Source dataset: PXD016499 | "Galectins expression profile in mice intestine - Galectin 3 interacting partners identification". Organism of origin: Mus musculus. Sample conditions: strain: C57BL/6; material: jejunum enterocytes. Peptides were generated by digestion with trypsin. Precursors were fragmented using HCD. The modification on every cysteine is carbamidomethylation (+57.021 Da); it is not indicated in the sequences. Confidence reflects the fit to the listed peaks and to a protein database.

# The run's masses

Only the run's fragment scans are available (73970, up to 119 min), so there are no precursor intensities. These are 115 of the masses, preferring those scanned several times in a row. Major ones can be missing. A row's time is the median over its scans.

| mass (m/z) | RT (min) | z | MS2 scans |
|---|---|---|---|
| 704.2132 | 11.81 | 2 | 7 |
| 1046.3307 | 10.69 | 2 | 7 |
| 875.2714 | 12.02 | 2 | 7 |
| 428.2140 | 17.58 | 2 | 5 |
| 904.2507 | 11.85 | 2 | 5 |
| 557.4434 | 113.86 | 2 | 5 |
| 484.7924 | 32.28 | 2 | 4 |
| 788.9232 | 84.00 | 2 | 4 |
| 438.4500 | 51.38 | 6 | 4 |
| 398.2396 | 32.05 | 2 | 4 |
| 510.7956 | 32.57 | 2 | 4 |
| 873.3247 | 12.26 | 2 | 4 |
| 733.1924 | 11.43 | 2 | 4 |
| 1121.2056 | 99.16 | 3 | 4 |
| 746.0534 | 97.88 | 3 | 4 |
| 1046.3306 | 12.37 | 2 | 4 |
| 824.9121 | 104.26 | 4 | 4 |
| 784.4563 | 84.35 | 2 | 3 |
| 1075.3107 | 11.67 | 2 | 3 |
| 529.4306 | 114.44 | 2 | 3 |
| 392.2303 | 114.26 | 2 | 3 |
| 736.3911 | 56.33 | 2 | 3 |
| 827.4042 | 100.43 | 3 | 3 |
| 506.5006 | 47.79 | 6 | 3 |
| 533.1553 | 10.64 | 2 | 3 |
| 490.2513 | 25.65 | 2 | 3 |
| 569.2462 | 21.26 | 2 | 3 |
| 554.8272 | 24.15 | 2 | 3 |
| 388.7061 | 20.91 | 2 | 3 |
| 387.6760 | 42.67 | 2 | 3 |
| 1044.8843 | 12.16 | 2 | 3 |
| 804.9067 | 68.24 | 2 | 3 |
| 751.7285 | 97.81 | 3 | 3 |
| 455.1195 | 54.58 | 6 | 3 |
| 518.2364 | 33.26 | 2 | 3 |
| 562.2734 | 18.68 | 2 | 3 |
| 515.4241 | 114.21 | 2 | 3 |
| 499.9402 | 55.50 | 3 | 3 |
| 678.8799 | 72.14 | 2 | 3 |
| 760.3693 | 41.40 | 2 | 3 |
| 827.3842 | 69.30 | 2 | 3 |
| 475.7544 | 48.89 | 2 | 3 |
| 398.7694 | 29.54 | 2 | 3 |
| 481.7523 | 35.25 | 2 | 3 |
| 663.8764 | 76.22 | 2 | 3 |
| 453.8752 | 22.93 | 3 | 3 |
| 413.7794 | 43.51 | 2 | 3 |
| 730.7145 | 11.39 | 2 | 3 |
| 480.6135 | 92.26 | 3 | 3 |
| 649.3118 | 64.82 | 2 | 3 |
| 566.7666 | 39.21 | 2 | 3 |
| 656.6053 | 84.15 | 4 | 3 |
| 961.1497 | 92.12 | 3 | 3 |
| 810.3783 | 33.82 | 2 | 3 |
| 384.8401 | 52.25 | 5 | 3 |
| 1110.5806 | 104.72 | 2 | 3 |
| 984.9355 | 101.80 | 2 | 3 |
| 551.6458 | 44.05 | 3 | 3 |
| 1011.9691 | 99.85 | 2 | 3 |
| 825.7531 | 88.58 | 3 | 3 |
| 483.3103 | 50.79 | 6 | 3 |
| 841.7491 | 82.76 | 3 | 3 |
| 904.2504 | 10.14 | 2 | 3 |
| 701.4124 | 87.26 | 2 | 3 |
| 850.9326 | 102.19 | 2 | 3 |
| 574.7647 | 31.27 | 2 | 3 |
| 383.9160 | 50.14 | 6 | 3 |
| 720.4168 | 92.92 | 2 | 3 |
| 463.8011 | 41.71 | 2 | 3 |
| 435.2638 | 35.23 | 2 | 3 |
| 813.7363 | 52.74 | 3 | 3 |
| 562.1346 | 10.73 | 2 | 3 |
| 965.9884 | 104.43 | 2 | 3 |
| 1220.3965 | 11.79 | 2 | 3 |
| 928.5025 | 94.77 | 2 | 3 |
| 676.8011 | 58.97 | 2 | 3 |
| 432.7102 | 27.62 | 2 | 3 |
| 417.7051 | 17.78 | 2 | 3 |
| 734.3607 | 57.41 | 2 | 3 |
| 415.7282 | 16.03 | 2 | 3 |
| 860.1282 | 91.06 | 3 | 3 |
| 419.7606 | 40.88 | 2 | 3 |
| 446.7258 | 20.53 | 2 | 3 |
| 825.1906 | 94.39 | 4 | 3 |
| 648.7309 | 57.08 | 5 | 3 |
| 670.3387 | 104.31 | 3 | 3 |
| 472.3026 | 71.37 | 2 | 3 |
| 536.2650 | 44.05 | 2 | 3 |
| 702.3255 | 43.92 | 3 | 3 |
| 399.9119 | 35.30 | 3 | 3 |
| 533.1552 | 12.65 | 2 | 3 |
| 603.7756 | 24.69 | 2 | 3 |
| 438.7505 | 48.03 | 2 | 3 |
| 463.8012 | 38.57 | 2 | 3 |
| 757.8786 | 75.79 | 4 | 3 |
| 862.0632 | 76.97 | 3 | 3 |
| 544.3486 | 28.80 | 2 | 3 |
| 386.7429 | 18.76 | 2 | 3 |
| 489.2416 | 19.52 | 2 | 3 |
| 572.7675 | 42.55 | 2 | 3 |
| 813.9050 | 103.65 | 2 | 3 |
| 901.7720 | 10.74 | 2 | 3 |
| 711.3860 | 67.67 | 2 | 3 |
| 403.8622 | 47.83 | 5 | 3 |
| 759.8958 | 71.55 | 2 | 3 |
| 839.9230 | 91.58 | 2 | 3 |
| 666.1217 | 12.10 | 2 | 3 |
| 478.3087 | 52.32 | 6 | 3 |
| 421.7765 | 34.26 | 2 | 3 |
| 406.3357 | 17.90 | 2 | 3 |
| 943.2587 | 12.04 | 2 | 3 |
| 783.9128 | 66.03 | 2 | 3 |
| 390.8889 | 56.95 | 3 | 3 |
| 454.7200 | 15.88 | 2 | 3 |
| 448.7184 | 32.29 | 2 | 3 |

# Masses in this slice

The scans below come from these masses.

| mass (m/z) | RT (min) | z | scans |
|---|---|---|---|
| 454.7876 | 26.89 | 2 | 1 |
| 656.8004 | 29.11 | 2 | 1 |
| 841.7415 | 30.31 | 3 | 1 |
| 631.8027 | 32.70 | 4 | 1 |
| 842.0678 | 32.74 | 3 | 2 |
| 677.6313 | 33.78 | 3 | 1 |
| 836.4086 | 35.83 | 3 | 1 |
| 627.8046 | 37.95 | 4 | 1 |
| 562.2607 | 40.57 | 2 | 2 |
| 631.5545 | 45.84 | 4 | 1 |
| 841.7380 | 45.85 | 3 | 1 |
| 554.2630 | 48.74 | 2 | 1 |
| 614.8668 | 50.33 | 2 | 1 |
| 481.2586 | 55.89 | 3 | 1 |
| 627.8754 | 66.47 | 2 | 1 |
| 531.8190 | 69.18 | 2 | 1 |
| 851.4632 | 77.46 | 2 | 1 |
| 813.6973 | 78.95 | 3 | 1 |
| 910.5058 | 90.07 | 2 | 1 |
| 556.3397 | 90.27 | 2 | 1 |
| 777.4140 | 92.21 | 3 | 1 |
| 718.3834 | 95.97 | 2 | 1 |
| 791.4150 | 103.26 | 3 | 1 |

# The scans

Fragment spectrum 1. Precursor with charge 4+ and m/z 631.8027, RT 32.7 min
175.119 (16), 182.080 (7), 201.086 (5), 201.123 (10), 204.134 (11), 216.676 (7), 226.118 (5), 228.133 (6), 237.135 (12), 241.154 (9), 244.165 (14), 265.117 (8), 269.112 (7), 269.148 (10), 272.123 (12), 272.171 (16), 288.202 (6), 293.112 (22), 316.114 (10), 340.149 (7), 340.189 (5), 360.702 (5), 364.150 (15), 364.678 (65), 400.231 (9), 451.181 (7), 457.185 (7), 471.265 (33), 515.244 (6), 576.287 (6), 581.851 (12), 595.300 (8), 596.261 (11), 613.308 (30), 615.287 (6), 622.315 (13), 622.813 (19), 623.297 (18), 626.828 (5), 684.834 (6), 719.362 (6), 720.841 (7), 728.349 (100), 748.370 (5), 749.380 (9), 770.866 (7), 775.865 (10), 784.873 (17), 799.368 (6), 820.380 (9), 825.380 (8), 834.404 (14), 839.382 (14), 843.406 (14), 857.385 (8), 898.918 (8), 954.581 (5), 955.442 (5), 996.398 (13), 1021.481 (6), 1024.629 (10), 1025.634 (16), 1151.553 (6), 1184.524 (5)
Assigned peaks: 175.119 is y1 +R, 272.171 is y2 +P, 400.231 is y3 +Q, 471.265 is y4 +A, 728.349 is y6 +PC, 364.678 is y6²⁺, 857.385 is y7 +E, 201.086 is b2 +EA, 272.123 is b3 +A, 720.841 is b14²⁺, 784.873 is b16²⁺ +GA, 834.404 is b17²⁺ +V, 898.918 is b18²⁺ +E, 839.382 is y7-H2O, 596.261 is b6-H2O, 775.865 is b16-H2O²⁺, 226.118 is internal QP, 228.133 is internal LN, 457.185 is internal PCAQ
Matches:
- EAALNDKKPGPGM(+15.99)N(+0.98)GAVEPCAQPR	70%
- EAALN(+0.98)DKKP(+15.99)GPGMNGAVEPCAQPR	5%
- EAALN(+0.98)DKKPGP(+15.99)GMNGAVEPCAQPR	5%
- EAALN(+0.98)DKKPGPGM(+15.99)NGAVEPCAQPR	5%
The site of the modification is ambiguous.

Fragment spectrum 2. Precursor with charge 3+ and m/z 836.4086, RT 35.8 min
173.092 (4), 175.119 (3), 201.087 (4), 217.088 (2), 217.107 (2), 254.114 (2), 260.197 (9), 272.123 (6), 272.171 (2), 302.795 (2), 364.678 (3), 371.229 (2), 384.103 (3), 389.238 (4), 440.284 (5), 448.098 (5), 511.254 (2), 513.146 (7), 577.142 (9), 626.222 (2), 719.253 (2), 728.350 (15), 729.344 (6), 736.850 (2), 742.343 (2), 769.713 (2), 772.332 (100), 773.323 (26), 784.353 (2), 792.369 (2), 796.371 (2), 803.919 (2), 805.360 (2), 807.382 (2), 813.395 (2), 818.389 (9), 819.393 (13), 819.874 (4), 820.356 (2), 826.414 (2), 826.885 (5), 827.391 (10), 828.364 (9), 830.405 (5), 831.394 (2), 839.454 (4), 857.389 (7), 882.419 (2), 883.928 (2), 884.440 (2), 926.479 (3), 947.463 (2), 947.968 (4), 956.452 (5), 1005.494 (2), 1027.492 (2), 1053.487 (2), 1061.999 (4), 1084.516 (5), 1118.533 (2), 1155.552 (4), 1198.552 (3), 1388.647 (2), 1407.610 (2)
Assigned peaks: 175.119 is y1 +R, 272.171 is y2 +P, 728.350 is y6, 364.678 is y6²⁺, 857.389 is y7 +E, 956.452 is y8 +V, 1027.492 is y9 +A, 1084.516 is y10 +G, 1198.552 is y11 +N, 742.343 is y14²⁺ +PGM, 819.393 is y16²⁺ +PG, 947.463 is y18²⁺ +KK, 1061.999 is y20²⁺ +ND, 769.713 is y22³⁺ +AL, 201.087 is b2 +EA, 272.123 is b3 +A, 1118.533 is b22²⁺, 1053.487 is y20-NH3²⁺, 254.114 is b3-H2O, 173.092 is a2, 830.405 is prec-H2O³⁺, 947.968 is y18²⁺ M+1
Matches:
- EAALNDKKPGPGMNGAVEPCAQPR	99%

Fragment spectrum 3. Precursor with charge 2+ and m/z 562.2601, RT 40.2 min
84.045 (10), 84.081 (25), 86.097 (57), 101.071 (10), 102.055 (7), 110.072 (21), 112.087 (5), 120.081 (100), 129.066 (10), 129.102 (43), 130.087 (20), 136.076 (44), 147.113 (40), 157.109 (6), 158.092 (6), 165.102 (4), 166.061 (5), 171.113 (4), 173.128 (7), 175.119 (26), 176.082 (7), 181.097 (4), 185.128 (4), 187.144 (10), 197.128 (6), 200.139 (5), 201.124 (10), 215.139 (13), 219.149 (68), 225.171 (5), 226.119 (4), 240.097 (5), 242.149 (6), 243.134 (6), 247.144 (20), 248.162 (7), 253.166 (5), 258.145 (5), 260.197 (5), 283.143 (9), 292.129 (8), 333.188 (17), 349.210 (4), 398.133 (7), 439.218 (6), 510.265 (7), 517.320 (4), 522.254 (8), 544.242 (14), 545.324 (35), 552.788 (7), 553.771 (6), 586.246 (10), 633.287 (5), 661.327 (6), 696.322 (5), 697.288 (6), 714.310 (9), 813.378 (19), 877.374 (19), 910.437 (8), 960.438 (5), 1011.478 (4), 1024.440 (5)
Assigned peaks: 147.113 is y1 +K, 439.218 is y3 +YE, 586.246 is y4 +M(+15.99), 714.310 is y5 +Q, 877.374 is y6 +Y, 1024.440 is y7 +F, 247.144 is b2 +VF, 129.102 is y1-H2O, 130.087 is y1-NH3, 258.145 is y2-H2O, 522.254 is y4-CH4SO, 697.288 is y5-NH3, 813.378 is y6-CH4SO, 960.438 is y7-CH4SO, 219.149 is a2, 84.045 is E-H2O immonium, 84.081 is K-NH3 immonium, 101.071 is Q immonium, 102.055 is E immonium, 120.081 is F immonium, 136.076 is Y immonium
Matches:
- VFYQM(+15.99)YEK	99%

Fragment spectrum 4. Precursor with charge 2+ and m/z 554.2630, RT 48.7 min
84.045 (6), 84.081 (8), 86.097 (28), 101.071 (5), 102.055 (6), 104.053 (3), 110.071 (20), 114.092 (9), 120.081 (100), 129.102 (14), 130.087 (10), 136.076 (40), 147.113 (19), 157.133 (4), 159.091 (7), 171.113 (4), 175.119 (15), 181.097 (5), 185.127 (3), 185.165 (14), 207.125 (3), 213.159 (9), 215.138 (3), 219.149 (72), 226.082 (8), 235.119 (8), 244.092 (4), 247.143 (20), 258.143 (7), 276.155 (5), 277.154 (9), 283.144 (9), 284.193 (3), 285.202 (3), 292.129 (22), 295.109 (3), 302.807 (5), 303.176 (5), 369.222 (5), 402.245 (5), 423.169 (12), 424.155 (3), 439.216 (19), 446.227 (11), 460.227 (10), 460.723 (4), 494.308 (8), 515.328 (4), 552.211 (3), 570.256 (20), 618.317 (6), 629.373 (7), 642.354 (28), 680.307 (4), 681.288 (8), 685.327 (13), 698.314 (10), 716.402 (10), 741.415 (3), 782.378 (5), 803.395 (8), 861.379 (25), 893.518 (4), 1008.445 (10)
Against scan 3, the neutral mass is about 15.99 Da lighter. Shared peaks include scan 3's b2, y1 and y3. Moved by the same mass: scan 3's y4 to 570.256, y5 to 698.314, y6 to 861.379, y7 to 1008.445.
Assigned peaks: 147.113 is y1 +K, 276.155 is y2 +E, 439.216 is y3 +Y, 570.256 is y4 +M, 698.314 is y5 +Q, 861.379 is y6 +Y, 1008.445 is y7 +F, 247.143 is b2 +VF, 129.102 is y1-H2O, 130.087 is y1-NH3, 258.143 is y2-H2O, 680.307 is y5-H2O, 681.288 is y5-NH3, 219.149 is a2, 292.129 is internal YQ, 295.109 is internal MY, 423.169 is internal YQM, 424.155 is internal MYE, 552.211 is internal QMYE, 84.045 is E-H2O immonium, 84.081 is K-NH3 immonium, 101.071 is Q immonium, 102.055 is E immonium, 104.053 is M immonium, 120.081 is F immonium, 136.076 is Y immonium
Matches:
- VFYQMYEK	99%

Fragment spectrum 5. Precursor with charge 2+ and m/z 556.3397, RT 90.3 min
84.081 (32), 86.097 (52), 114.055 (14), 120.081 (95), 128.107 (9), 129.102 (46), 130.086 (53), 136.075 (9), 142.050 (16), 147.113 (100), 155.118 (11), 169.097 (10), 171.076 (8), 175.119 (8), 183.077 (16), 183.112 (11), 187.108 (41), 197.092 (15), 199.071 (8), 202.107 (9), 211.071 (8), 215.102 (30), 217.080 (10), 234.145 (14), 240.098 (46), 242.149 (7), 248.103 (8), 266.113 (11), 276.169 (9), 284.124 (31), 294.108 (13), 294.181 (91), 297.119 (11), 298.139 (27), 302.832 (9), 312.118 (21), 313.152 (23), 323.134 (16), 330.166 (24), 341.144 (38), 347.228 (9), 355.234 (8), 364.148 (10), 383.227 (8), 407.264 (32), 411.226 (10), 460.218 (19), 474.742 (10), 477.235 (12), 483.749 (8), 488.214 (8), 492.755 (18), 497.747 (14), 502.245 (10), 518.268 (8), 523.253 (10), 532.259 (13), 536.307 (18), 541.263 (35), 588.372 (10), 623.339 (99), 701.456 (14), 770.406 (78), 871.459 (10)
Assigned peaks: 147.113 is y1 +K, 234.145 is y2 +S, 347.228 is y3 +I, 588.372 is y5 +QI, 701.456 is y6 +I, 183.112 is b2 +(+26.02)-VG, 298.139 is b3 +D, 411.226 is b4 +I, 129.102 is y1-H2O, 130.086 is y1-NH3, 155.118 is a2, 383.227 is a4, 355.234 is internal IIQ, 84.081 is K-NH3 immonium, 86.097 is L/I immonium
Matches:
- (+26.02)-VGDIIQIISK	85%
- none of these	15%

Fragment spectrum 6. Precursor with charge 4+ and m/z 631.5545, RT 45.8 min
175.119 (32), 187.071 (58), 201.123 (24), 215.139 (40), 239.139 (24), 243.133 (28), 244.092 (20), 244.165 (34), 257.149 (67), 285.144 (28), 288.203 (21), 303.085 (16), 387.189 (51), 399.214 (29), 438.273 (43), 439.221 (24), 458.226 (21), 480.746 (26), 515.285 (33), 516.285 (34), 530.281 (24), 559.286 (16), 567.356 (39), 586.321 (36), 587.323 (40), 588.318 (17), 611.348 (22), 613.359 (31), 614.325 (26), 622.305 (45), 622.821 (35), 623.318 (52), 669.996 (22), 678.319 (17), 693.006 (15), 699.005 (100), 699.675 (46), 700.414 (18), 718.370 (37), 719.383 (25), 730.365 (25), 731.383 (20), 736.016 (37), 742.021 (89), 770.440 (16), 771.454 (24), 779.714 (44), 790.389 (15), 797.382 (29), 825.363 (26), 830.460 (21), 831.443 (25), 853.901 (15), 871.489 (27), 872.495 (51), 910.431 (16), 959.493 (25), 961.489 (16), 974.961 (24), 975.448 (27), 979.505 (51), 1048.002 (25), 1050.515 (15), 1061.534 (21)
Assigned peaks: 831.443 is y7, 669.996 is y17³⁺, 1048.002 is y18²⁺ +S, 699.005 is y18³⁺, 742.021 is y19³⁺ +E, 779.714 is y20³⁺ +L, 187.071 is b2 +GE
Matches:
- GELESSDQVREHTSHLEAELEK	90%

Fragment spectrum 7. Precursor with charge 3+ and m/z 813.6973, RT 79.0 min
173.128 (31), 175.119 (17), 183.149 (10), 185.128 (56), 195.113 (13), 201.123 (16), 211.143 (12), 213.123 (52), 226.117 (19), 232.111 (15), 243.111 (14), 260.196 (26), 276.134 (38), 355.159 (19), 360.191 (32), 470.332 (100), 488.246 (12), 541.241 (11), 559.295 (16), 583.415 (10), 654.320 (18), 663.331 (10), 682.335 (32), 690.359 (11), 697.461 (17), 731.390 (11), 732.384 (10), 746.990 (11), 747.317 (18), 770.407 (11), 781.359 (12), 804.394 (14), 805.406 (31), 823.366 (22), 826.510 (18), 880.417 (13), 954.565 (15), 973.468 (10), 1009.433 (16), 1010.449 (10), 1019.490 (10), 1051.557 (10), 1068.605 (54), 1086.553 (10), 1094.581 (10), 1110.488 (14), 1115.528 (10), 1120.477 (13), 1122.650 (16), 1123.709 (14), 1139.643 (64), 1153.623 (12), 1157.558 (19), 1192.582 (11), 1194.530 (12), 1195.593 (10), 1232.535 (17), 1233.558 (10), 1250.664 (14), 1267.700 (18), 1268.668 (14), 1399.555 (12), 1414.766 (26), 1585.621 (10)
Assigned peaks: 663.331 is y6, 823.366 is y7 +C, 1009.433 is y8 +W, 1110.488 is y9 +T, 1399.555 is y11 +CE, 1585.621 is y12 +W, 746.990 is y17³⁺, 201.123 is b2 +SL, 173.128 is a2
Matches:
- SLPQEWLWCETWCDDASKK	90%

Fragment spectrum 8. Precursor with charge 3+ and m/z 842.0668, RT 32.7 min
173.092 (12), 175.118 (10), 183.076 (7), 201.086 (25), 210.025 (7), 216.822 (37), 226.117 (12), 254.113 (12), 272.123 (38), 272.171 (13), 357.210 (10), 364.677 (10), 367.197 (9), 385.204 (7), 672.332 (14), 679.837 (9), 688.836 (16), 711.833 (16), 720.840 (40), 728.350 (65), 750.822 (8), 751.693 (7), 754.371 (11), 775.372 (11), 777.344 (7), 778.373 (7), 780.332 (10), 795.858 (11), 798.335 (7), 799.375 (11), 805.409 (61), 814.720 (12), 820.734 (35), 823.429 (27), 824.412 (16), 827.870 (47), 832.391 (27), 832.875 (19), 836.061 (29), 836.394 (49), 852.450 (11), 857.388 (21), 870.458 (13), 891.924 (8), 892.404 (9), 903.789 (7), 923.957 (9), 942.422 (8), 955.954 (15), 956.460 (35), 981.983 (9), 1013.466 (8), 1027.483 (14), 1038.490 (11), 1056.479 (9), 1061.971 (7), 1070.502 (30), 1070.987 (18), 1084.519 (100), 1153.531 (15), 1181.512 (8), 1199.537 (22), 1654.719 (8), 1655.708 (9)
Assigned peaks: 175.118 is y1 +R, 272.171 is y2 +P, 728.350 is y6, 364.677 is y6²⁺, 857.388 is y7 +E, 956.460 is y8 +V, 1027.483 is y9 +A, 1084.519 is y10 +G, 1199.537 is y11 +N(+0.98), 750.822 is y14²⁺ +P(+15.99)GM, 1654.719 is y16 +PG, 827.870 is y16²⁺, 891.924 is y17²⁺ +K, 955.954 is y18²⁺ +K, 1013.466 is y19²⁺ +D, 1070.502 is y20²⁺ +N, 751.693 is y21³⁺ +L, 775.372 is y22³⁺ +A, 201.086 is b2 +EA, 272.123 is b3 +A, 385.204 is b4 +L, 870.458 is b8, 720.840 is b14²⁺, 1181.512 is y11-H2O, 1061.971 is y20-NH3²⁺, 1153.531 is y22-H2O²⁺, 183.076 is b2-H2O, 254.113 is b3-H2O, 367.197 is b4-H2O, 852.450 is b8-H2O, 711.833 is b14-H2O²⁺, 173.092 is a2, 357.210 is a4, 836.061 is prec-H2O³⁺, 836.394 is prec-NH3³⁺, 226.117 is internal QP
Matches:
- EAALNDKKPGP(+15.99)GMN(+0.98)GAVEPCAQPR	50%
- EAALNDKKPGPGM(+15.99)N(+0.98)GAVEPCAQPR	35%
- EAALNDKKP(+15.99)GPGMN(+0.98)GAVEPCAQPR	10%
The site of the modification is ambiguous.

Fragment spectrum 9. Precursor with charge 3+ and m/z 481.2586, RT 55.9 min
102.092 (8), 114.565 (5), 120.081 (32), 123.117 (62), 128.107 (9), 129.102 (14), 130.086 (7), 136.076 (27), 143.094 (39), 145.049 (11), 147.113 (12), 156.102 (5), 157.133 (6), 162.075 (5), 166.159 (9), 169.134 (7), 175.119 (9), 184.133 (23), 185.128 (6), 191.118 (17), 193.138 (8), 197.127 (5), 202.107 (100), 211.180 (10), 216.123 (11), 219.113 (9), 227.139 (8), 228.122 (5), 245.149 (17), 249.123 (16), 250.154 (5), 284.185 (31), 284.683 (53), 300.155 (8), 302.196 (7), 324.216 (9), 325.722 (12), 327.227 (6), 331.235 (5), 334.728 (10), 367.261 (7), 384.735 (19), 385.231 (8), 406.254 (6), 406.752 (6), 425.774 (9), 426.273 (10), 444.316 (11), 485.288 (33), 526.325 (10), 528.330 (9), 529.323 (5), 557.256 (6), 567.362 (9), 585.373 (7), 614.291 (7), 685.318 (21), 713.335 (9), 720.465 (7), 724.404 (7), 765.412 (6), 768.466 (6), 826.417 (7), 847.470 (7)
Assigned peaks: 147.113 is y1 +K, 331.235 is y3 +AL, 444.316 is y4 +L, 720.465 is y6 +YL, 129.102 is y1-H2O, 130.086 is y1-NH3, 557.256 is b5-H2O, 136.076 is Y immonium
Matches:
- KEDTTM(+15.99)YLLALK	90%

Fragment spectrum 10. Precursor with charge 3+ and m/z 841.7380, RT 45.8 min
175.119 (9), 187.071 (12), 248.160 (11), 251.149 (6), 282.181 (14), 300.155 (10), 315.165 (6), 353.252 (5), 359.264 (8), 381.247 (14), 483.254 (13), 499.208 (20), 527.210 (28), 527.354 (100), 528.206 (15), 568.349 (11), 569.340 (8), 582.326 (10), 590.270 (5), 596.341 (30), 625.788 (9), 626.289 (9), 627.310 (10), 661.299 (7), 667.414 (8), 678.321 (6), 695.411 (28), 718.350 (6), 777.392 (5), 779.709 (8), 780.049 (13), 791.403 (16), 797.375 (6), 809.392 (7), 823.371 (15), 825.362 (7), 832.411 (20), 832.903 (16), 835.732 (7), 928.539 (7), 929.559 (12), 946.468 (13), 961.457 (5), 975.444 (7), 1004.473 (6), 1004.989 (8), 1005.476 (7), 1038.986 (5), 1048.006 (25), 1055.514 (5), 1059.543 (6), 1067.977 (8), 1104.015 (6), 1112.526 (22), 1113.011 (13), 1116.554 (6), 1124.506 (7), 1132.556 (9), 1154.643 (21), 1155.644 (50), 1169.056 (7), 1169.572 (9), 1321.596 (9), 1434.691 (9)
Same neutral mass as scan 6, in a different charge state and at about the same time. The peaks in common include that scan's b2, y18²⁺ and y20³⁺.
Assigned peaks: 718.350 is y6, 1055.514 is y9 +SHL, 1004.473 is y17²⁺, 1048.006 is y18²⁺ +S, 1112.526 is y19²⁺ +E, 1169.056 is y20²⁺ +L, 779.709 is y20³⁺, 187.071 is b2 +GE, 300.155 is b3 +L, 1067.977 is b19²⁺, 1124.506 is b20²⁺ +L, 1038.986 is y18-H2O²⁺, 1104.015 is y19-NH3²⁺, 835.732 is prec-H2O³⁺, 780.049 is y20³⁺ M+1
Matches:
- GELESSDQVREHTSHLEAELEK	90%

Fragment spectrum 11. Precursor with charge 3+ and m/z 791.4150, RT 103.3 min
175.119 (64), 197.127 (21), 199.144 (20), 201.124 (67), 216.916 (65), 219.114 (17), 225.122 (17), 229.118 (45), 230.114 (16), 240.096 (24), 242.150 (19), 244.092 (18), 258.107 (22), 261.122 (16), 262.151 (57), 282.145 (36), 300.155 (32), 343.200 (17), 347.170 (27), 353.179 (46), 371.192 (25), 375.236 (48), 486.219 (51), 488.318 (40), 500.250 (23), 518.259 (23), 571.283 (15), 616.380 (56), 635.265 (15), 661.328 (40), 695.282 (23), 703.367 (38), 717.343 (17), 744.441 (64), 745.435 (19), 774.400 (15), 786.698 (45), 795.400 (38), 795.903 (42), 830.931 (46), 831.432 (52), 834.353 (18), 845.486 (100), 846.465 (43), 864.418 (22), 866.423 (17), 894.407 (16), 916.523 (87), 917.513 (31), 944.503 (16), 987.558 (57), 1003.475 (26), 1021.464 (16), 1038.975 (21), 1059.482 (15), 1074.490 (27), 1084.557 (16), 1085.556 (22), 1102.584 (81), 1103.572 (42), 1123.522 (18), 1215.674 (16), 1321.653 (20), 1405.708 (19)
Assigned peaks: 175.119 is y1 +R, 1405.708 is y12, 703.367 is y12²⁺, 795.400 is y14²⁺ +PS, 830.931 is y15²⁺ +A, 258.107 is b2 +(+42.01)-NT, 371.192 is b3 +L, 486.219 is b4 +D, 240.096 is b2-H2O, 353.179 is b3-H2O, 230.114 is a2, 343.200 is a3, 795.903 is y14²⁺ M+1, 831.432 is y15²⁺ M+1
Matches:
- (+42.01)-NTLDLIAPSPADVQHWVQGLR	40%
- none of these	60%

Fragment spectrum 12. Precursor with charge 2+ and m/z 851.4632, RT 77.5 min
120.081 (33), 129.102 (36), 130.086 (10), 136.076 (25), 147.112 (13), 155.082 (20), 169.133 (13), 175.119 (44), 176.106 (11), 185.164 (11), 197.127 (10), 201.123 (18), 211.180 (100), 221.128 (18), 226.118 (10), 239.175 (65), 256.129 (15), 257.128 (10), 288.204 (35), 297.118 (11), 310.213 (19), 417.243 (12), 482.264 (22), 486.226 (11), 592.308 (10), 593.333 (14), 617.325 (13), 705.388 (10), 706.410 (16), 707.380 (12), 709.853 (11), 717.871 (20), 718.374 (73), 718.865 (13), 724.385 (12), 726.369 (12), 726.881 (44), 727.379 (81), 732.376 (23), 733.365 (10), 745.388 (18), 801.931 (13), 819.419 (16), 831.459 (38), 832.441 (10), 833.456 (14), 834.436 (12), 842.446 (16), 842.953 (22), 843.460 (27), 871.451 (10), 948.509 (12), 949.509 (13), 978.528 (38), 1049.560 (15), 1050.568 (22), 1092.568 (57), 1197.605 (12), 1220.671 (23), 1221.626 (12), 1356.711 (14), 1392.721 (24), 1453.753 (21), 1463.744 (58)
Assigned peaks: 175.119 is y1 +R, 288.204 is y2 +L, 417.243 is y3 +E, 617.325 is y5 +AE, 718.374 is y6 +T, 831.459 is y7 +I, 978.528 is y8 +F, 1092.568 is y9 +N, 1220.671 is y10 +K, 1392.721 is y12 +GD, 1463.744 is y13 +A, 732.376 is y13²⁺, 239.175 is b2 +(+26.02)-VL, 310.213 is b3 +A, 482.264 is b5 +GD, 593.333 is b6-NH3, 707.380 is b7-NH3, 211.180 is a2, 842.953 is prec-NH3²⁺, 120.081 is F immonium, 843.460 is prec-NH3²⁺ M+1
Matches:
- (+26.02)-VLAGDKNFITAEELR	70%
- none of these	30%

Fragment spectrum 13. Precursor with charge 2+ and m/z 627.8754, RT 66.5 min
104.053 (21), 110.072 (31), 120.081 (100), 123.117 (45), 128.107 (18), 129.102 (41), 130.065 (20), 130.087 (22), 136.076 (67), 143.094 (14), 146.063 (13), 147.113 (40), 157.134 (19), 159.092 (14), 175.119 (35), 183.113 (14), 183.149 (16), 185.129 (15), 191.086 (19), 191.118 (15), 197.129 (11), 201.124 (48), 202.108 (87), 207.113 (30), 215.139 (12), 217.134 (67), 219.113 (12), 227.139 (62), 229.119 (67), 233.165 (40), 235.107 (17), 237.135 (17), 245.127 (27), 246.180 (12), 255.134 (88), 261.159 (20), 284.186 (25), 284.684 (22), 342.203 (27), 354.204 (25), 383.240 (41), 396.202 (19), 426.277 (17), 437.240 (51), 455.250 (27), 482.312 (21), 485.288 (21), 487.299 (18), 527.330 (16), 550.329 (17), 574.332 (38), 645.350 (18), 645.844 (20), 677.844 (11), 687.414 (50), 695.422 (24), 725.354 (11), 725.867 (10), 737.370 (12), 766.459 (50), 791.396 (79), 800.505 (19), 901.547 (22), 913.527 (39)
Assigned peaks: 147.113 is y1 +K, 487.299 is y4 +PSR, 574.332 is y5 +S, 687.414 is y6 +L, 800.505 is y7 +I, 901.547 is y8 +T, 255.134 is b2 +(+26.02)-LD, 354.204 is b3 +V, 455.250 is b4 +T, 129.102 is y1-H2O, 130.087 is y1-NH3, 437.240 is b4-H2O, 550.329 is b5-H2O, 227.139 is a2
Matches:
- (+26.02)-LDVTILSPSRK	85%
- none of these	15%

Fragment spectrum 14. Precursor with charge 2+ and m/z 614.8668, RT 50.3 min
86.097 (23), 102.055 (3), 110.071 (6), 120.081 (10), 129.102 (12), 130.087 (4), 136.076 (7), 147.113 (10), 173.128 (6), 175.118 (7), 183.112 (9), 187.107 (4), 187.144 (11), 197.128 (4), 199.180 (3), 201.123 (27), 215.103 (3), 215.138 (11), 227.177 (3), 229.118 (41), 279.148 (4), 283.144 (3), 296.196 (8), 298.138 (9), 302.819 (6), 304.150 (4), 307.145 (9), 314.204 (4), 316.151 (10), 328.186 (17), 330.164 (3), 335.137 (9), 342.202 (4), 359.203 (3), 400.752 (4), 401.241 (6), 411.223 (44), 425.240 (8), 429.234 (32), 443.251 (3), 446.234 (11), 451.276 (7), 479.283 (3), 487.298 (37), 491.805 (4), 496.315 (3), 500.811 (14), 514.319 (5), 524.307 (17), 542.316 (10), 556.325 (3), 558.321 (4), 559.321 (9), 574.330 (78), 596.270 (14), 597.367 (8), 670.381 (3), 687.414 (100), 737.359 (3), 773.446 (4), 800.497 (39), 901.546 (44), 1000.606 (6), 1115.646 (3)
Relative to scan 13, this peptide measures about 26.02 Da lighter. The peaks in common include scan 13's y1, y4, y5, y6, y7 and y8. Moved by the same mass: scan 13's b2 to 229.118, b3 to 328.186, b4 to 429.234.
Assigned peaks: 147.113 is y1 +K, 487.298 is y4 +PSR, 574.330 is y5 +S, 687.414 is y6 +L, 800.497 is y7 +I, 400.752 is y7²⁺, 901.546 is y8 +T, 451.276 is y8²⁺, 1000.606 is y9 +V, 500.811 is y9²⁺, 1115.646 is y10 +D, 558.321 is y10²⁺, 229.118 is b2 +LD, 328.186 is b3 +V, 429.234 is b4 +T, 542.316 is b5 +I, 129.102 is y1-H2O, 130.087 is y1-NH3, 556.325 is y5-H2O, 670.381 is y6-NH3, 491.805 is y9-H2O²⁺, 411.223 is b4-H2O, 524.307 is b5-H2O, 201.123 is a2, 401.241 is a4, 514.319 is a5, 187.107 is internal DV-CO, 187.144 is internal TI-CO, 197.128 is internal TI-H2O, 199.180 is internal IL-CO, 215.103 is internal DV, 215.138 is internal TI, 227.177 is internal IL, 296.196 is internal VTI-H2O, 298.138 is internal DVT-H2O, 314.204 is internal VTI, 316.151 is internal DVT, 86.097 is L/I immonium
Matches:
- LDVTILSPSRK	99%

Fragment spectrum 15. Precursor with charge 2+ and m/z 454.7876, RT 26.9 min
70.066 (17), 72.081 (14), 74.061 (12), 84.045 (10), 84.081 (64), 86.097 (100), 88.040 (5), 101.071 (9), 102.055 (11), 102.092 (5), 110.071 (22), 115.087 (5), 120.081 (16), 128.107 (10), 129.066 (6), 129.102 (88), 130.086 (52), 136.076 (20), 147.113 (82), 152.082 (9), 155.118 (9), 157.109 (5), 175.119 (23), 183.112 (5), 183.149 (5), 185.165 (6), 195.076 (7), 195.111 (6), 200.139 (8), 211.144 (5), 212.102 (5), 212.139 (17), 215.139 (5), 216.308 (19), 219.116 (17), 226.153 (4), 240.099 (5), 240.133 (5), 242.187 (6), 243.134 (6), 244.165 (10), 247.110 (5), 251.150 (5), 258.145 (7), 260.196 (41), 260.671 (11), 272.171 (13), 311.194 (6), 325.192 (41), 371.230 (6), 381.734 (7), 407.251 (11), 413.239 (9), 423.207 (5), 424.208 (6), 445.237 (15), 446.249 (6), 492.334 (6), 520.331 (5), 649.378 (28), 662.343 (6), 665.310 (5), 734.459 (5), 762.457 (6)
Assigned peaks: 147.113 is y1 +K, 260.196 is y2 +L, 407.251 is b3 +RLH, 520.331 is b4 +L, 260.671 is b4²⁺, 649.378 is b5 +E, 325.192 is b5²⁺, 762.457 is b6 +L, 381.734 is b6²⁺, 129.102 is y1-H2O, 130.086 is y1-NH3, 242.187 is y2-H2O, 371.230 is y3-H2O, 734.459 is y6-H2O, 215.139 is internal LE-CO, 243.134 is internal LE, 251.150 is internal LH, 84.045 is E-H2O immonium, 84.081 is K-NH3 immonium, 86.097 is L/I immonium, 102.055 is E immonium, 110.071 is H immonium
Matches:
- RLHLELK	30%
- RIHLEIK	30%
- none of these	40%
The I/L forms fit the peaks equally well.

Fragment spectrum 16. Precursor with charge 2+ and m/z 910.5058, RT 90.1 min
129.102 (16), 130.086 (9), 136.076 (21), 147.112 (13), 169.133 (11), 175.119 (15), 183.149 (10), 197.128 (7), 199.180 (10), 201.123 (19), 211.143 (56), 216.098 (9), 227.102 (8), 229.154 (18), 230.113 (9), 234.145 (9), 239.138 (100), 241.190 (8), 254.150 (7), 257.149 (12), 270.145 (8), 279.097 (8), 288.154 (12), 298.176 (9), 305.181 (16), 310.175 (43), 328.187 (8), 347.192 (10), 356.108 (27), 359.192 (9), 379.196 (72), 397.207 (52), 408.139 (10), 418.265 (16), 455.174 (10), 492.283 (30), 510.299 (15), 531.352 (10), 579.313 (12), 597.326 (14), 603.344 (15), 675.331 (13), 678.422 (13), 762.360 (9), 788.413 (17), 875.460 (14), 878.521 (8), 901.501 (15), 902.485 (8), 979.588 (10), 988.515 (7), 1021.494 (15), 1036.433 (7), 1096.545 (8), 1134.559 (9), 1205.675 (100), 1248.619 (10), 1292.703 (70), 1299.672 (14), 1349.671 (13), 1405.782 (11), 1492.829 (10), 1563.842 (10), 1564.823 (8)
Assigned peaks: 147.112 is y1 +K, 234.145 is y2 +S, 305.181 is y3 +A, 418.265 is y4 +I, 531.352 is y5 +I, 678.422 is y6 +F, 878.521 is y8 +SL, 979.588 is y9 +T, 1205.675 is y11 +PE, 603.344 is y11²⁺, 1292.703 is y12 +S, 1405.782 is y13 +L, 1492.829 is y14 +S, 1563.842 is y15 +A, 257.149 is b2 +(+42.01)-TL, 328.187 is b3 +A, 129.102 is y1-H2O, 130.086 is y1-NH3, 288.154 is y3-NH3, 239.138 is b2-H2O, 310.175 is b3-H2O, 397.207 is b4-H2O, 510.299 is b5-H2O, 597.326 is b6-H2O, 229.154 is a2, 901.501 is prec-H2O²⁺, 201.123 is internal SL, 227.102 is internal PE, 298.176 is internal LSP, 359.192 is internal ASLS, 675.331 is internal PETSLF
Matches:
- (+42.01)-TLASLSPETSLFIIASK	75%
- none of these	25%

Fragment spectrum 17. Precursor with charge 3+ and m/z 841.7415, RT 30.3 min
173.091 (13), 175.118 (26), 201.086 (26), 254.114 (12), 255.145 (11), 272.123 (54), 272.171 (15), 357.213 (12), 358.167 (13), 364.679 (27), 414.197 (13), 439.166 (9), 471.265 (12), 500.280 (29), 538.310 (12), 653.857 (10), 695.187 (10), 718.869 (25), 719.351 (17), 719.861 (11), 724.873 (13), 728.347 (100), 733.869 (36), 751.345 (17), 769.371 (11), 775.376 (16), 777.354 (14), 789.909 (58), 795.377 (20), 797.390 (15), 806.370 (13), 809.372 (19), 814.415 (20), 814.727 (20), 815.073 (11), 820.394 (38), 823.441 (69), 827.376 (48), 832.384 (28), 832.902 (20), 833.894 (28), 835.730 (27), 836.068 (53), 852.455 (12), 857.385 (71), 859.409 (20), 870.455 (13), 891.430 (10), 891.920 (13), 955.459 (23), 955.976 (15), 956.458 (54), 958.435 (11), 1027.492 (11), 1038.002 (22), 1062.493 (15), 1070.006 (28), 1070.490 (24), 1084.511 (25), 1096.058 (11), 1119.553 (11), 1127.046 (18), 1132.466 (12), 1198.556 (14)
Relative to scan 2, the neutral mass is about 16.00 Da heavier. Recurring here: scan 2's y2, y6, y6²⁺, y7, y8, y9, y10 and y11. Moved by the same mass, divided by the ion's charge: scan 2's y16²⁺ to 827.376, y18²⁺ to 955.459, y20²⁺ to 1070.006.
Assigned peaks: 175.118 is y1 +R, 272.171 is y2 +P, 471.265 is y4 +AQ, 728.347 is y6 +PC, 364.679 is y6²⁺, 857.385 is y7 +E, 956.458 is y8 +V, 1027.492 is y9 +A, 1084.511 is y10 +G, 1198.556 is y11 +N, 827.376 is y16²⁺, 891.430 is y17²⁺ +K, 955.459 is y18²⁺ +K, 1070.006 is y20²⁺ +ND, 201.086 is b2 +EA, 272.123 is b3 +A, 870.455 is b8, 1062.493 is b21²⁺, 255.145 is y2-NH3, 795.377 is y16-CH4SO²⁺, 1038.002 is y20-CH4SO²⁺, 254.114 is b3-H2O, 852.455 is b8-H2O, 775.376 is b16-H2O²⁺, 173.091 is a2, 835.730 is prec-H2O³⁺, 836.068 is prec-NH3³⁺, 414.197 is internal ALND
Matches:
- EAALNDKKPGPGM(+15.99)NGAVEPCAQPR	98%

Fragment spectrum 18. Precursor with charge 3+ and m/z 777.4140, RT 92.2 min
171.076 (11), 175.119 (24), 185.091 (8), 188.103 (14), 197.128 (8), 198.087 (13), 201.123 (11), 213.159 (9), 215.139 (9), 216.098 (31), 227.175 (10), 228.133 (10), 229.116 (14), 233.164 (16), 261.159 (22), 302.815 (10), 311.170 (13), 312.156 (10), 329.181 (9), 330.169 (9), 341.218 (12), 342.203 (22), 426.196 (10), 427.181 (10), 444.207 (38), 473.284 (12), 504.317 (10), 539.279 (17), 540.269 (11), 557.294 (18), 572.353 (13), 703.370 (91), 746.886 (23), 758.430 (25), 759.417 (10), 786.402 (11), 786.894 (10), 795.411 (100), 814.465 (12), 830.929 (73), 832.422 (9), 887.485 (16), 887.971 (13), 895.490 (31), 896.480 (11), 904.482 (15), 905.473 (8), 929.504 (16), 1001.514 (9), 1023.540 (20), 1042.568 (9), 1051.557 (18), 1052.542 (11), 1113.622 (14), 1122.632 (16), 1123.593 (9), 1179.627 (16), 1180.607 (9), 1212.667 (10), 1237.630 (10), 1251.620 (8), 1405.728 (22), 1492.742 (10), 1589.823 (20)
Assigned peaks: 175.119 is y1 +R, 473.284 is y4 +QGL, 572.353 is y5 +V, 758.430 is y6 +W, 895.490 is y7 +H, 1023.540 is y8 +Q, 1122.632 is y9 +V, 1237.630 is y10 +D, 1405.728 is y12 +PA, 703.370 is y12²⁺, 1492.742 is y13 +S, 746.886 is y13²⁺, 1589.823 is y14 +P, 795.411 is y14²⁺, 830.929 is y15²⁺ +A, 887.485 is y16²⁺ +I, 1001.514 is y18²⁺ +DL, 216.098 is b2 +NT, 329.181 is b3 +L, 444.207 is b4 +D, 557.294 is b5 +L, 786.894 is b15²⁺, 786.402 is y14-H2O²⁺, 198.087 is b2-H2O, 311.170 is b3-H2O, 312.156 is b3-NH3, 426.196 is b4-H2O, 427.181 is b4-NH3, 539.279 is b5-H2O, 540.269 is b5-NH3, 188.103 is a2, 185.091 is internal PS, 197.128 is internal TL-H2O, 201.123 is internal LD-CO, 215.139 is internal TL, 227.175 is internal LI, 228.133 is internal VQ, 229.116 is internal LD, 330.169 is internal TLD, 342.203 is internal LDL
Matches:
- NTLDLIAPSPADVQHWVQGLR	99%

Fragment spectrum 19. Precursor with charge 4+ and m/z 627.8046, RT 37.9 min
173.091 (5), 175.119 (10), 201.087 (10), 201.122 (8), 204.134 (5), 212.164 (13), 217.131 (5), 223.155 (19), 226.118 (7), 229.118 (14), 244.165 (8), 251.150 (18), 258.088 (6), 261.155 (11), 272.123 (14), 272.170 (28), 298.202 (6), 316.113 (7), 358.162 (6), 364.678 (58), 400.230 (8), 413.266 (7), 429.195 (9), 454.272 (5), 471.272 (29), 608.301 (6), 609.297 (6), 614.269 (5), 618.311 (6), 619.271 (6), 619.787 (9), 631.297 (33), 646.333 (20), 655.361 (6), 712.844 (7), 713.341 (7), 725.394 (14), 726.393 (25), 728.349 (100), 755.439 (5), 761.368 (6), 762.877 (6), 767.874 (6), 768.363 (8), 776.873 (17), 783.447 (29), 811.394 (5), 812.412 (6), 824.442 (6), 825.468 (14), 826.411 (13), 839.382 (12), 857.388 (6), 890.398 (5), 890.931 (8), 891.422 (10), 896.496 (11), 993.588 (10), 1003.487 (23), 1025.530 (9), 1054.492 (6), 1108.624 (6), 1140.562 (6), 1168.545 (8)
Assigned peaks: 175.119 is y1 +R, 272.170 is y2 +P, 400.230 is y3 +Q, 471.272 is y4 +A, 631.297 is y5 +C, 728.349 is y6 +P, 364.678 is y6²⁺, 857.388 is y7 +E, 429.195 is y7²⁺, 201.087 is b2 +EA, 272.123 is b3 +A, 1025.530 is b10, 712.844 is b14²⁺, 776.873 is b16²⁺ +GA, 826.411 is b17²⁺ +V, 890.931 is b18²⁺ +E, 614.269 is y5-NH3, 839.382 is y7-H2O, 767.874 is b16-H2O²⁺, 768.363 is b16-NH3²⁺, 173.091 is a2, 201.122 is internal LN(+0.98)-CO, 226.118 is internal QP, 229.118 is internal LN(+0.98), 258.088 is internal PC, 713.341 is b14²⁺ M+1
Matches:
- EAALN(+0.98)DKKPGPGMNGAVEPCAQPR	40%
- EAALNDKKPGPGMN(+0.98)GAVEPCAQPR	40%
- none of these	20%
The site of the modification is ambiguous.

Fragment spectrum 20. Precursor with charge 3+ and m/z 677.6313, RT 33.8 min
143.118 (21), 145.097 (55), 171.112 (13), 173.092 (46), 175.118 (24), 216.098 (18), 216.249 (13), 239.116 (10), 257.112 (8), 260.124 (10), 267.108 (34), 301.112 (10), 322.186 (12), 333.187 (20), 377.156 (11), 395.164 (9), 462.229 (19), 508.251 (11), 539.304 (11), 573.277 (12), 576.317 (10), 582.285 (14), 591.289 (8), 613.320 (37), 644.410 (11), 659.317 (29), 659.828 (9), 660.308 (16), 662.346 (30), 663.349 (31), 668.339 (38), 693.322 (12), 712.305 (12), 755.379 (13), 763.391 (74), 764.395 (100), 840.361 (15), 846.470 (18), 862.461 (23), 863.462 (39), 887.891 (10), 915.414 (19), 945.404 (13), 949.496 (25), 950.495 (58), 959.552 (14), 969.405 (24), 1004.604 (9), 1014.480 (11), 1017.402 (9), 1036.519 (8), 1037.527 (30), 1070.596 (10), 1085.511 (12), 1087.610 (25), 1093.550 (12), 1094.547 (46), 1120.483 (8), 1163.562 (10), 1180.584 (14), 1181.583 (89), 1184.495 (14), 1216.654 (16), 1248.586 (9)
Assigned peaks: 175.118 is y1 +R, 539.304 is y4 +HQV, 668.339 is y5 +E, 755.379 is y6 +S, 915.414 is y7 +C, 1014.480 is y8 +V, 1085.511 is y9 +A, 1248.586 is y10 +Y, 693.322 is y11²⁺ +H, 887.891 is y14²⁺ +CTQ, 945.404 is y15²⁺ +D, 257.112 is b2 +(+42.01)-VD, 1017.402 is b8
Matches:
- (+42.01)-VDCTQHYAVCSEHQVR	40%
- none of these	60%

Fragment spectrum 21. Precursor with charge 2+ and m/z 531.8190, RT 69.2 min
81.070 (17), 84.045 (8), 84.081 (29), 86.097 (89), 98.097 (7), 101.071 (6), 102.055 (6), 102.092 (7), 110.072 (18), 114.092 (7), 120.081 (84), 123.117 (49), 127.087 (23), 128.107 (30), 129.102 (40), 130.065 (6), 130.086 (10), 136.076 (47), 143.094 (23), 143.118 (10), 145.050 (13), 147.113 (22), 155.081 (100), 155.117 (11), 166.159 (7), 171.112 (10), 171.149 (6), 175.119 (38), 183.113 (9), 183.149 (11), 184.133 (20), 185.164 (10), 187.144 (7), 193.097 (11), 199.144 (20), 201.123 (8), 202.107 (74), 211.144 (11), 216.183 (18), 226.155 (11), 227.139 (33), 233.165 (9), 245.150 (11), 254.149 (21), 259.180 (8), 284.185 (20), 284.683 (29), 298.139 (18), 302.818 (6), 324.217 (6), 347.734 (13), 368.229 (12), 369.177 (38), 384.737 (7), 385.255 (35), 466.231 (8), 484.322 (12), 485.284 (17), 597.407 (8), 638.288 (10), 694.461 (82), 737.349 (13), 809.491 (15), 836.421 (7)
Assigned peaks: 175.119 is y1 +R, 385.255 is y3 +PL, 484.322 is y4 +V, 597.407 is y5 +L, 694.461 is y6 +P, 347.734 is y6²⁺, 809.491 is y7 +D, 155.081 is b2 +(+26.02)-AG, 254.149 is b3 +V, 369.177 is b4 +D, 466.231 is b5 +P, 368.229 is y3-NH3, 127.087 is a2, 226.155 is a3, 86.097 is L/I immonium
Matches:
- (+26.02)-AGVDPLVPLR	85%
- none of these	15%

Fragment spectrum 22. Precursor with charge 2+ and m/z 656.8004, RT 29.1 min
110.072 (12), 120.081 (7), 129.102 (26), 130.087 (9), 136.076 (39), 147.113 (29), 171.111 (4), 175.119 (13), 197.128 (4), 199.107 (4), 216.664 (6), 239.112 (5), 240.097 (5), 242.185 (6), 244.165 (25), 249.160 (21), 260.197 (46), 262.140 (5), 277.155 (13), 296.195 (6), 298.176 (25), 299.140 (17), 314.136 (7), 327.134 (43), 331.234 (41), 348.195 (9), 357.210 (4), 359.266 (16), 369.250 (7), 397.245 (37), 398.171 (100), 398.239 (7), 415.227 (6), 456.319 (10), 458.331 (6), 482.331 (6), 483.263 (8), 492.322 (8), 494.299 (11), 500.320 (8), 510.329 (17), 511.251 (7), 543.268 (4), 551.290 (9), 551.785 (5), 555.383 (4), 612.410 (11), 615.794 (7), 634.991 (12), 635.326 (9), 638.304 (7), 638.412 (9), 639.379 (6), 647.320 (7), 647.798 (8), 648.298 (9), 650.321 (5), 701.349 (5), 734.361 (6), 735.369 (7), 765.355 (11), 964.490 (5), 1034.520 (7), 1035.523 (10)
Assigned peaks: 175.119 is y1 +R, 650.321 is y6, 765.355 is y7 +N(+0.98), 239.112 is b2-H2O, 240.097 is b2-NH3, 647.798 is prec-H2O²⁺, 648.298 is prec-NH3²⁺, 136.076 is Y immonium
Matches:
- QQYQN(+0.98)GLM(+15.99)ASR	25%
- none of these	75%

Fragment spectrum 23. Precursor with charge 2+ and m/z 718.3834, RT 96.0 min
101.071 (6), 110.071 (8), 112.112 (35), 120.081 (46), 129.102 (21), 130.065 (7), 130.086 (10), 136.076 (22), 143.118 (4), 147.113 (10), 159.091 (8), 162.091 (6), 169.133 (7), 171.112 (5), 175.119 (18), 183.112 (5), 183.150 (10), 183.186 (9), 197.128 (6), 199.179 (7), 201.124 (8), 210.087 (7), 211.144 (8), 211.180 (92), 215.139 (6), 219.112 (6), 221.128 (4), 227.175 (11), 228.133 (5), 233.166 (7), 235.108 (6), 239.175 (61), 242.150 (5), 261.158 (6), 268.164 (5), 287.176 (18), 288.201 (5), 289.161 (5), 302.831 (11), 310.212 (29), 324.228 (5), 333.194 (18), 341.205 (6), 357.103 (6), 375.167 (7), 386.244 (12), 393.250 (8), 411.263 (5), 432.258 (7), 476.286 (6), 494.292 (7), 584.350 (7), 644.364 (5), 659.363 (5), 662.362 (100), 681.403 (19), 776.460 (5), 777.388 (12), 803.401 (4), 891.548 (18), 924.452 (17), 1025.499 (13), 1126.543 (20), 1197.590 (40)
Assigned peaks: 175.119 is y1 +R, 289.161 is y3 +GG, 662.362 is y6 +PYL, 777.388 is y7 +D, 924.452 is y8 +F, 1025.499 is y9 +T, 1126.543 is y10 +T, 1197.590 is y11 +A, 239.175 is b2 +(+26.02)-VL, 310.212 is b3 +A, 411.263 is b4 +T, 393.250 is b4-H2O, 494.292 is b5-H2O, 211.180 is a2, 143.118 is internal LG-CO, 171.112 is internal LG, 228.133 is internal LGG, 120.081 is F immonium, 136.076 is Y immonium
Matches:
- (+26.02)-VLATTFDPYLGGR	80%
- none of these	20%

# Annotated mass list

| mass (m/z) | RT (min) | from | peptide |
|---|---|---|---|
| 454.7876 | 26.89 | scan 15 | RLHLELK (only a guess) |
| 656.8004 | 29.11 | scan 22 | QQYQN(+0.98)GLM(+15.99)ASR (only a guess) |
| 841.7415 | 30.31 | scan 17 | EAALNDKKPGPGM(+15.99)NGAVEPCAQPR |
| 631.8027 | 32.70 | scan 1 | EAALNDKKPGPGM(+15.99)N(+0.98)GAVEPCAQPR (site uncertain) |
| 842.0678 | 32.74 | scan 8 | EAALNDKKPGP(+15.99)GMN(+0.98)GAVEPCAQPR (site uncertain) |
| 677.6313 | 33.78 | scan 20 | (+42.01)-VDCTQHYAVCSEHQVR (only a guess) |
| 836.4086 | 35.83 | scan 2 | EAALNDKKPGPGMNGAVEPCAQPR |
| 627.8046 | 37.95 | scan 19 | EAALN(+0.98)DKKPGPGMNGAVEPCAQPR (only a guess) |
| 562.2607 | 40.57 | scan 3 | VFYQM(+15.99)YEK |
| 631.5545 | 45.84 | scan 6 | GELESSDQVREHTSHLEAELEK |
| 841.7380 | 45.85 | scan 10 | GELESSDQVREHTSHLEAELEK |
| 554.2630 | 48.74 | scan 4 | VFYQMYEK |
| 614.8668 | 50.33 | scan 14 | LDVTILSPSRK |
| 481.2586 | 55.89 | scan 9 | KEDTTM(+15.99)YLLALK |
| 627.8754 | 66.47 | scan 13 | (+26.02)-LDVTILSPSRK |
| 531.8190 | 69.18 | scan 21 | (+26.02)-AGVDPLVPLR |
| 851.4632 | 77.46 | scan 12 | (+26.02)-VLAGDKNFITAEELR (uncertain) |
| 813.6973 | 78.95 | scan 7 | SLPQEWLWCETWCDDASKK |
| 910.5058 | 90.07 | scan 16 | (+42.01)-TLASLSPETSLFIIASK (uncertain) |
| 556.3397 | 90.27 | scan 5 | (+26.02)-VGDIIQIISK |
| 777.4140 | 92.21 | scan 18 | NTLDLIAPSPADVQHWVQGLR |
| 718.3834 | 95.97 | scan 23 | (+26.02)-VLATTFDPYLGGR (uncertain) |
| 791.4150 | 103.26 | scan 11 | (+42.01)-NTLDLIAPSPADVQHWVQGLR (only a guess) |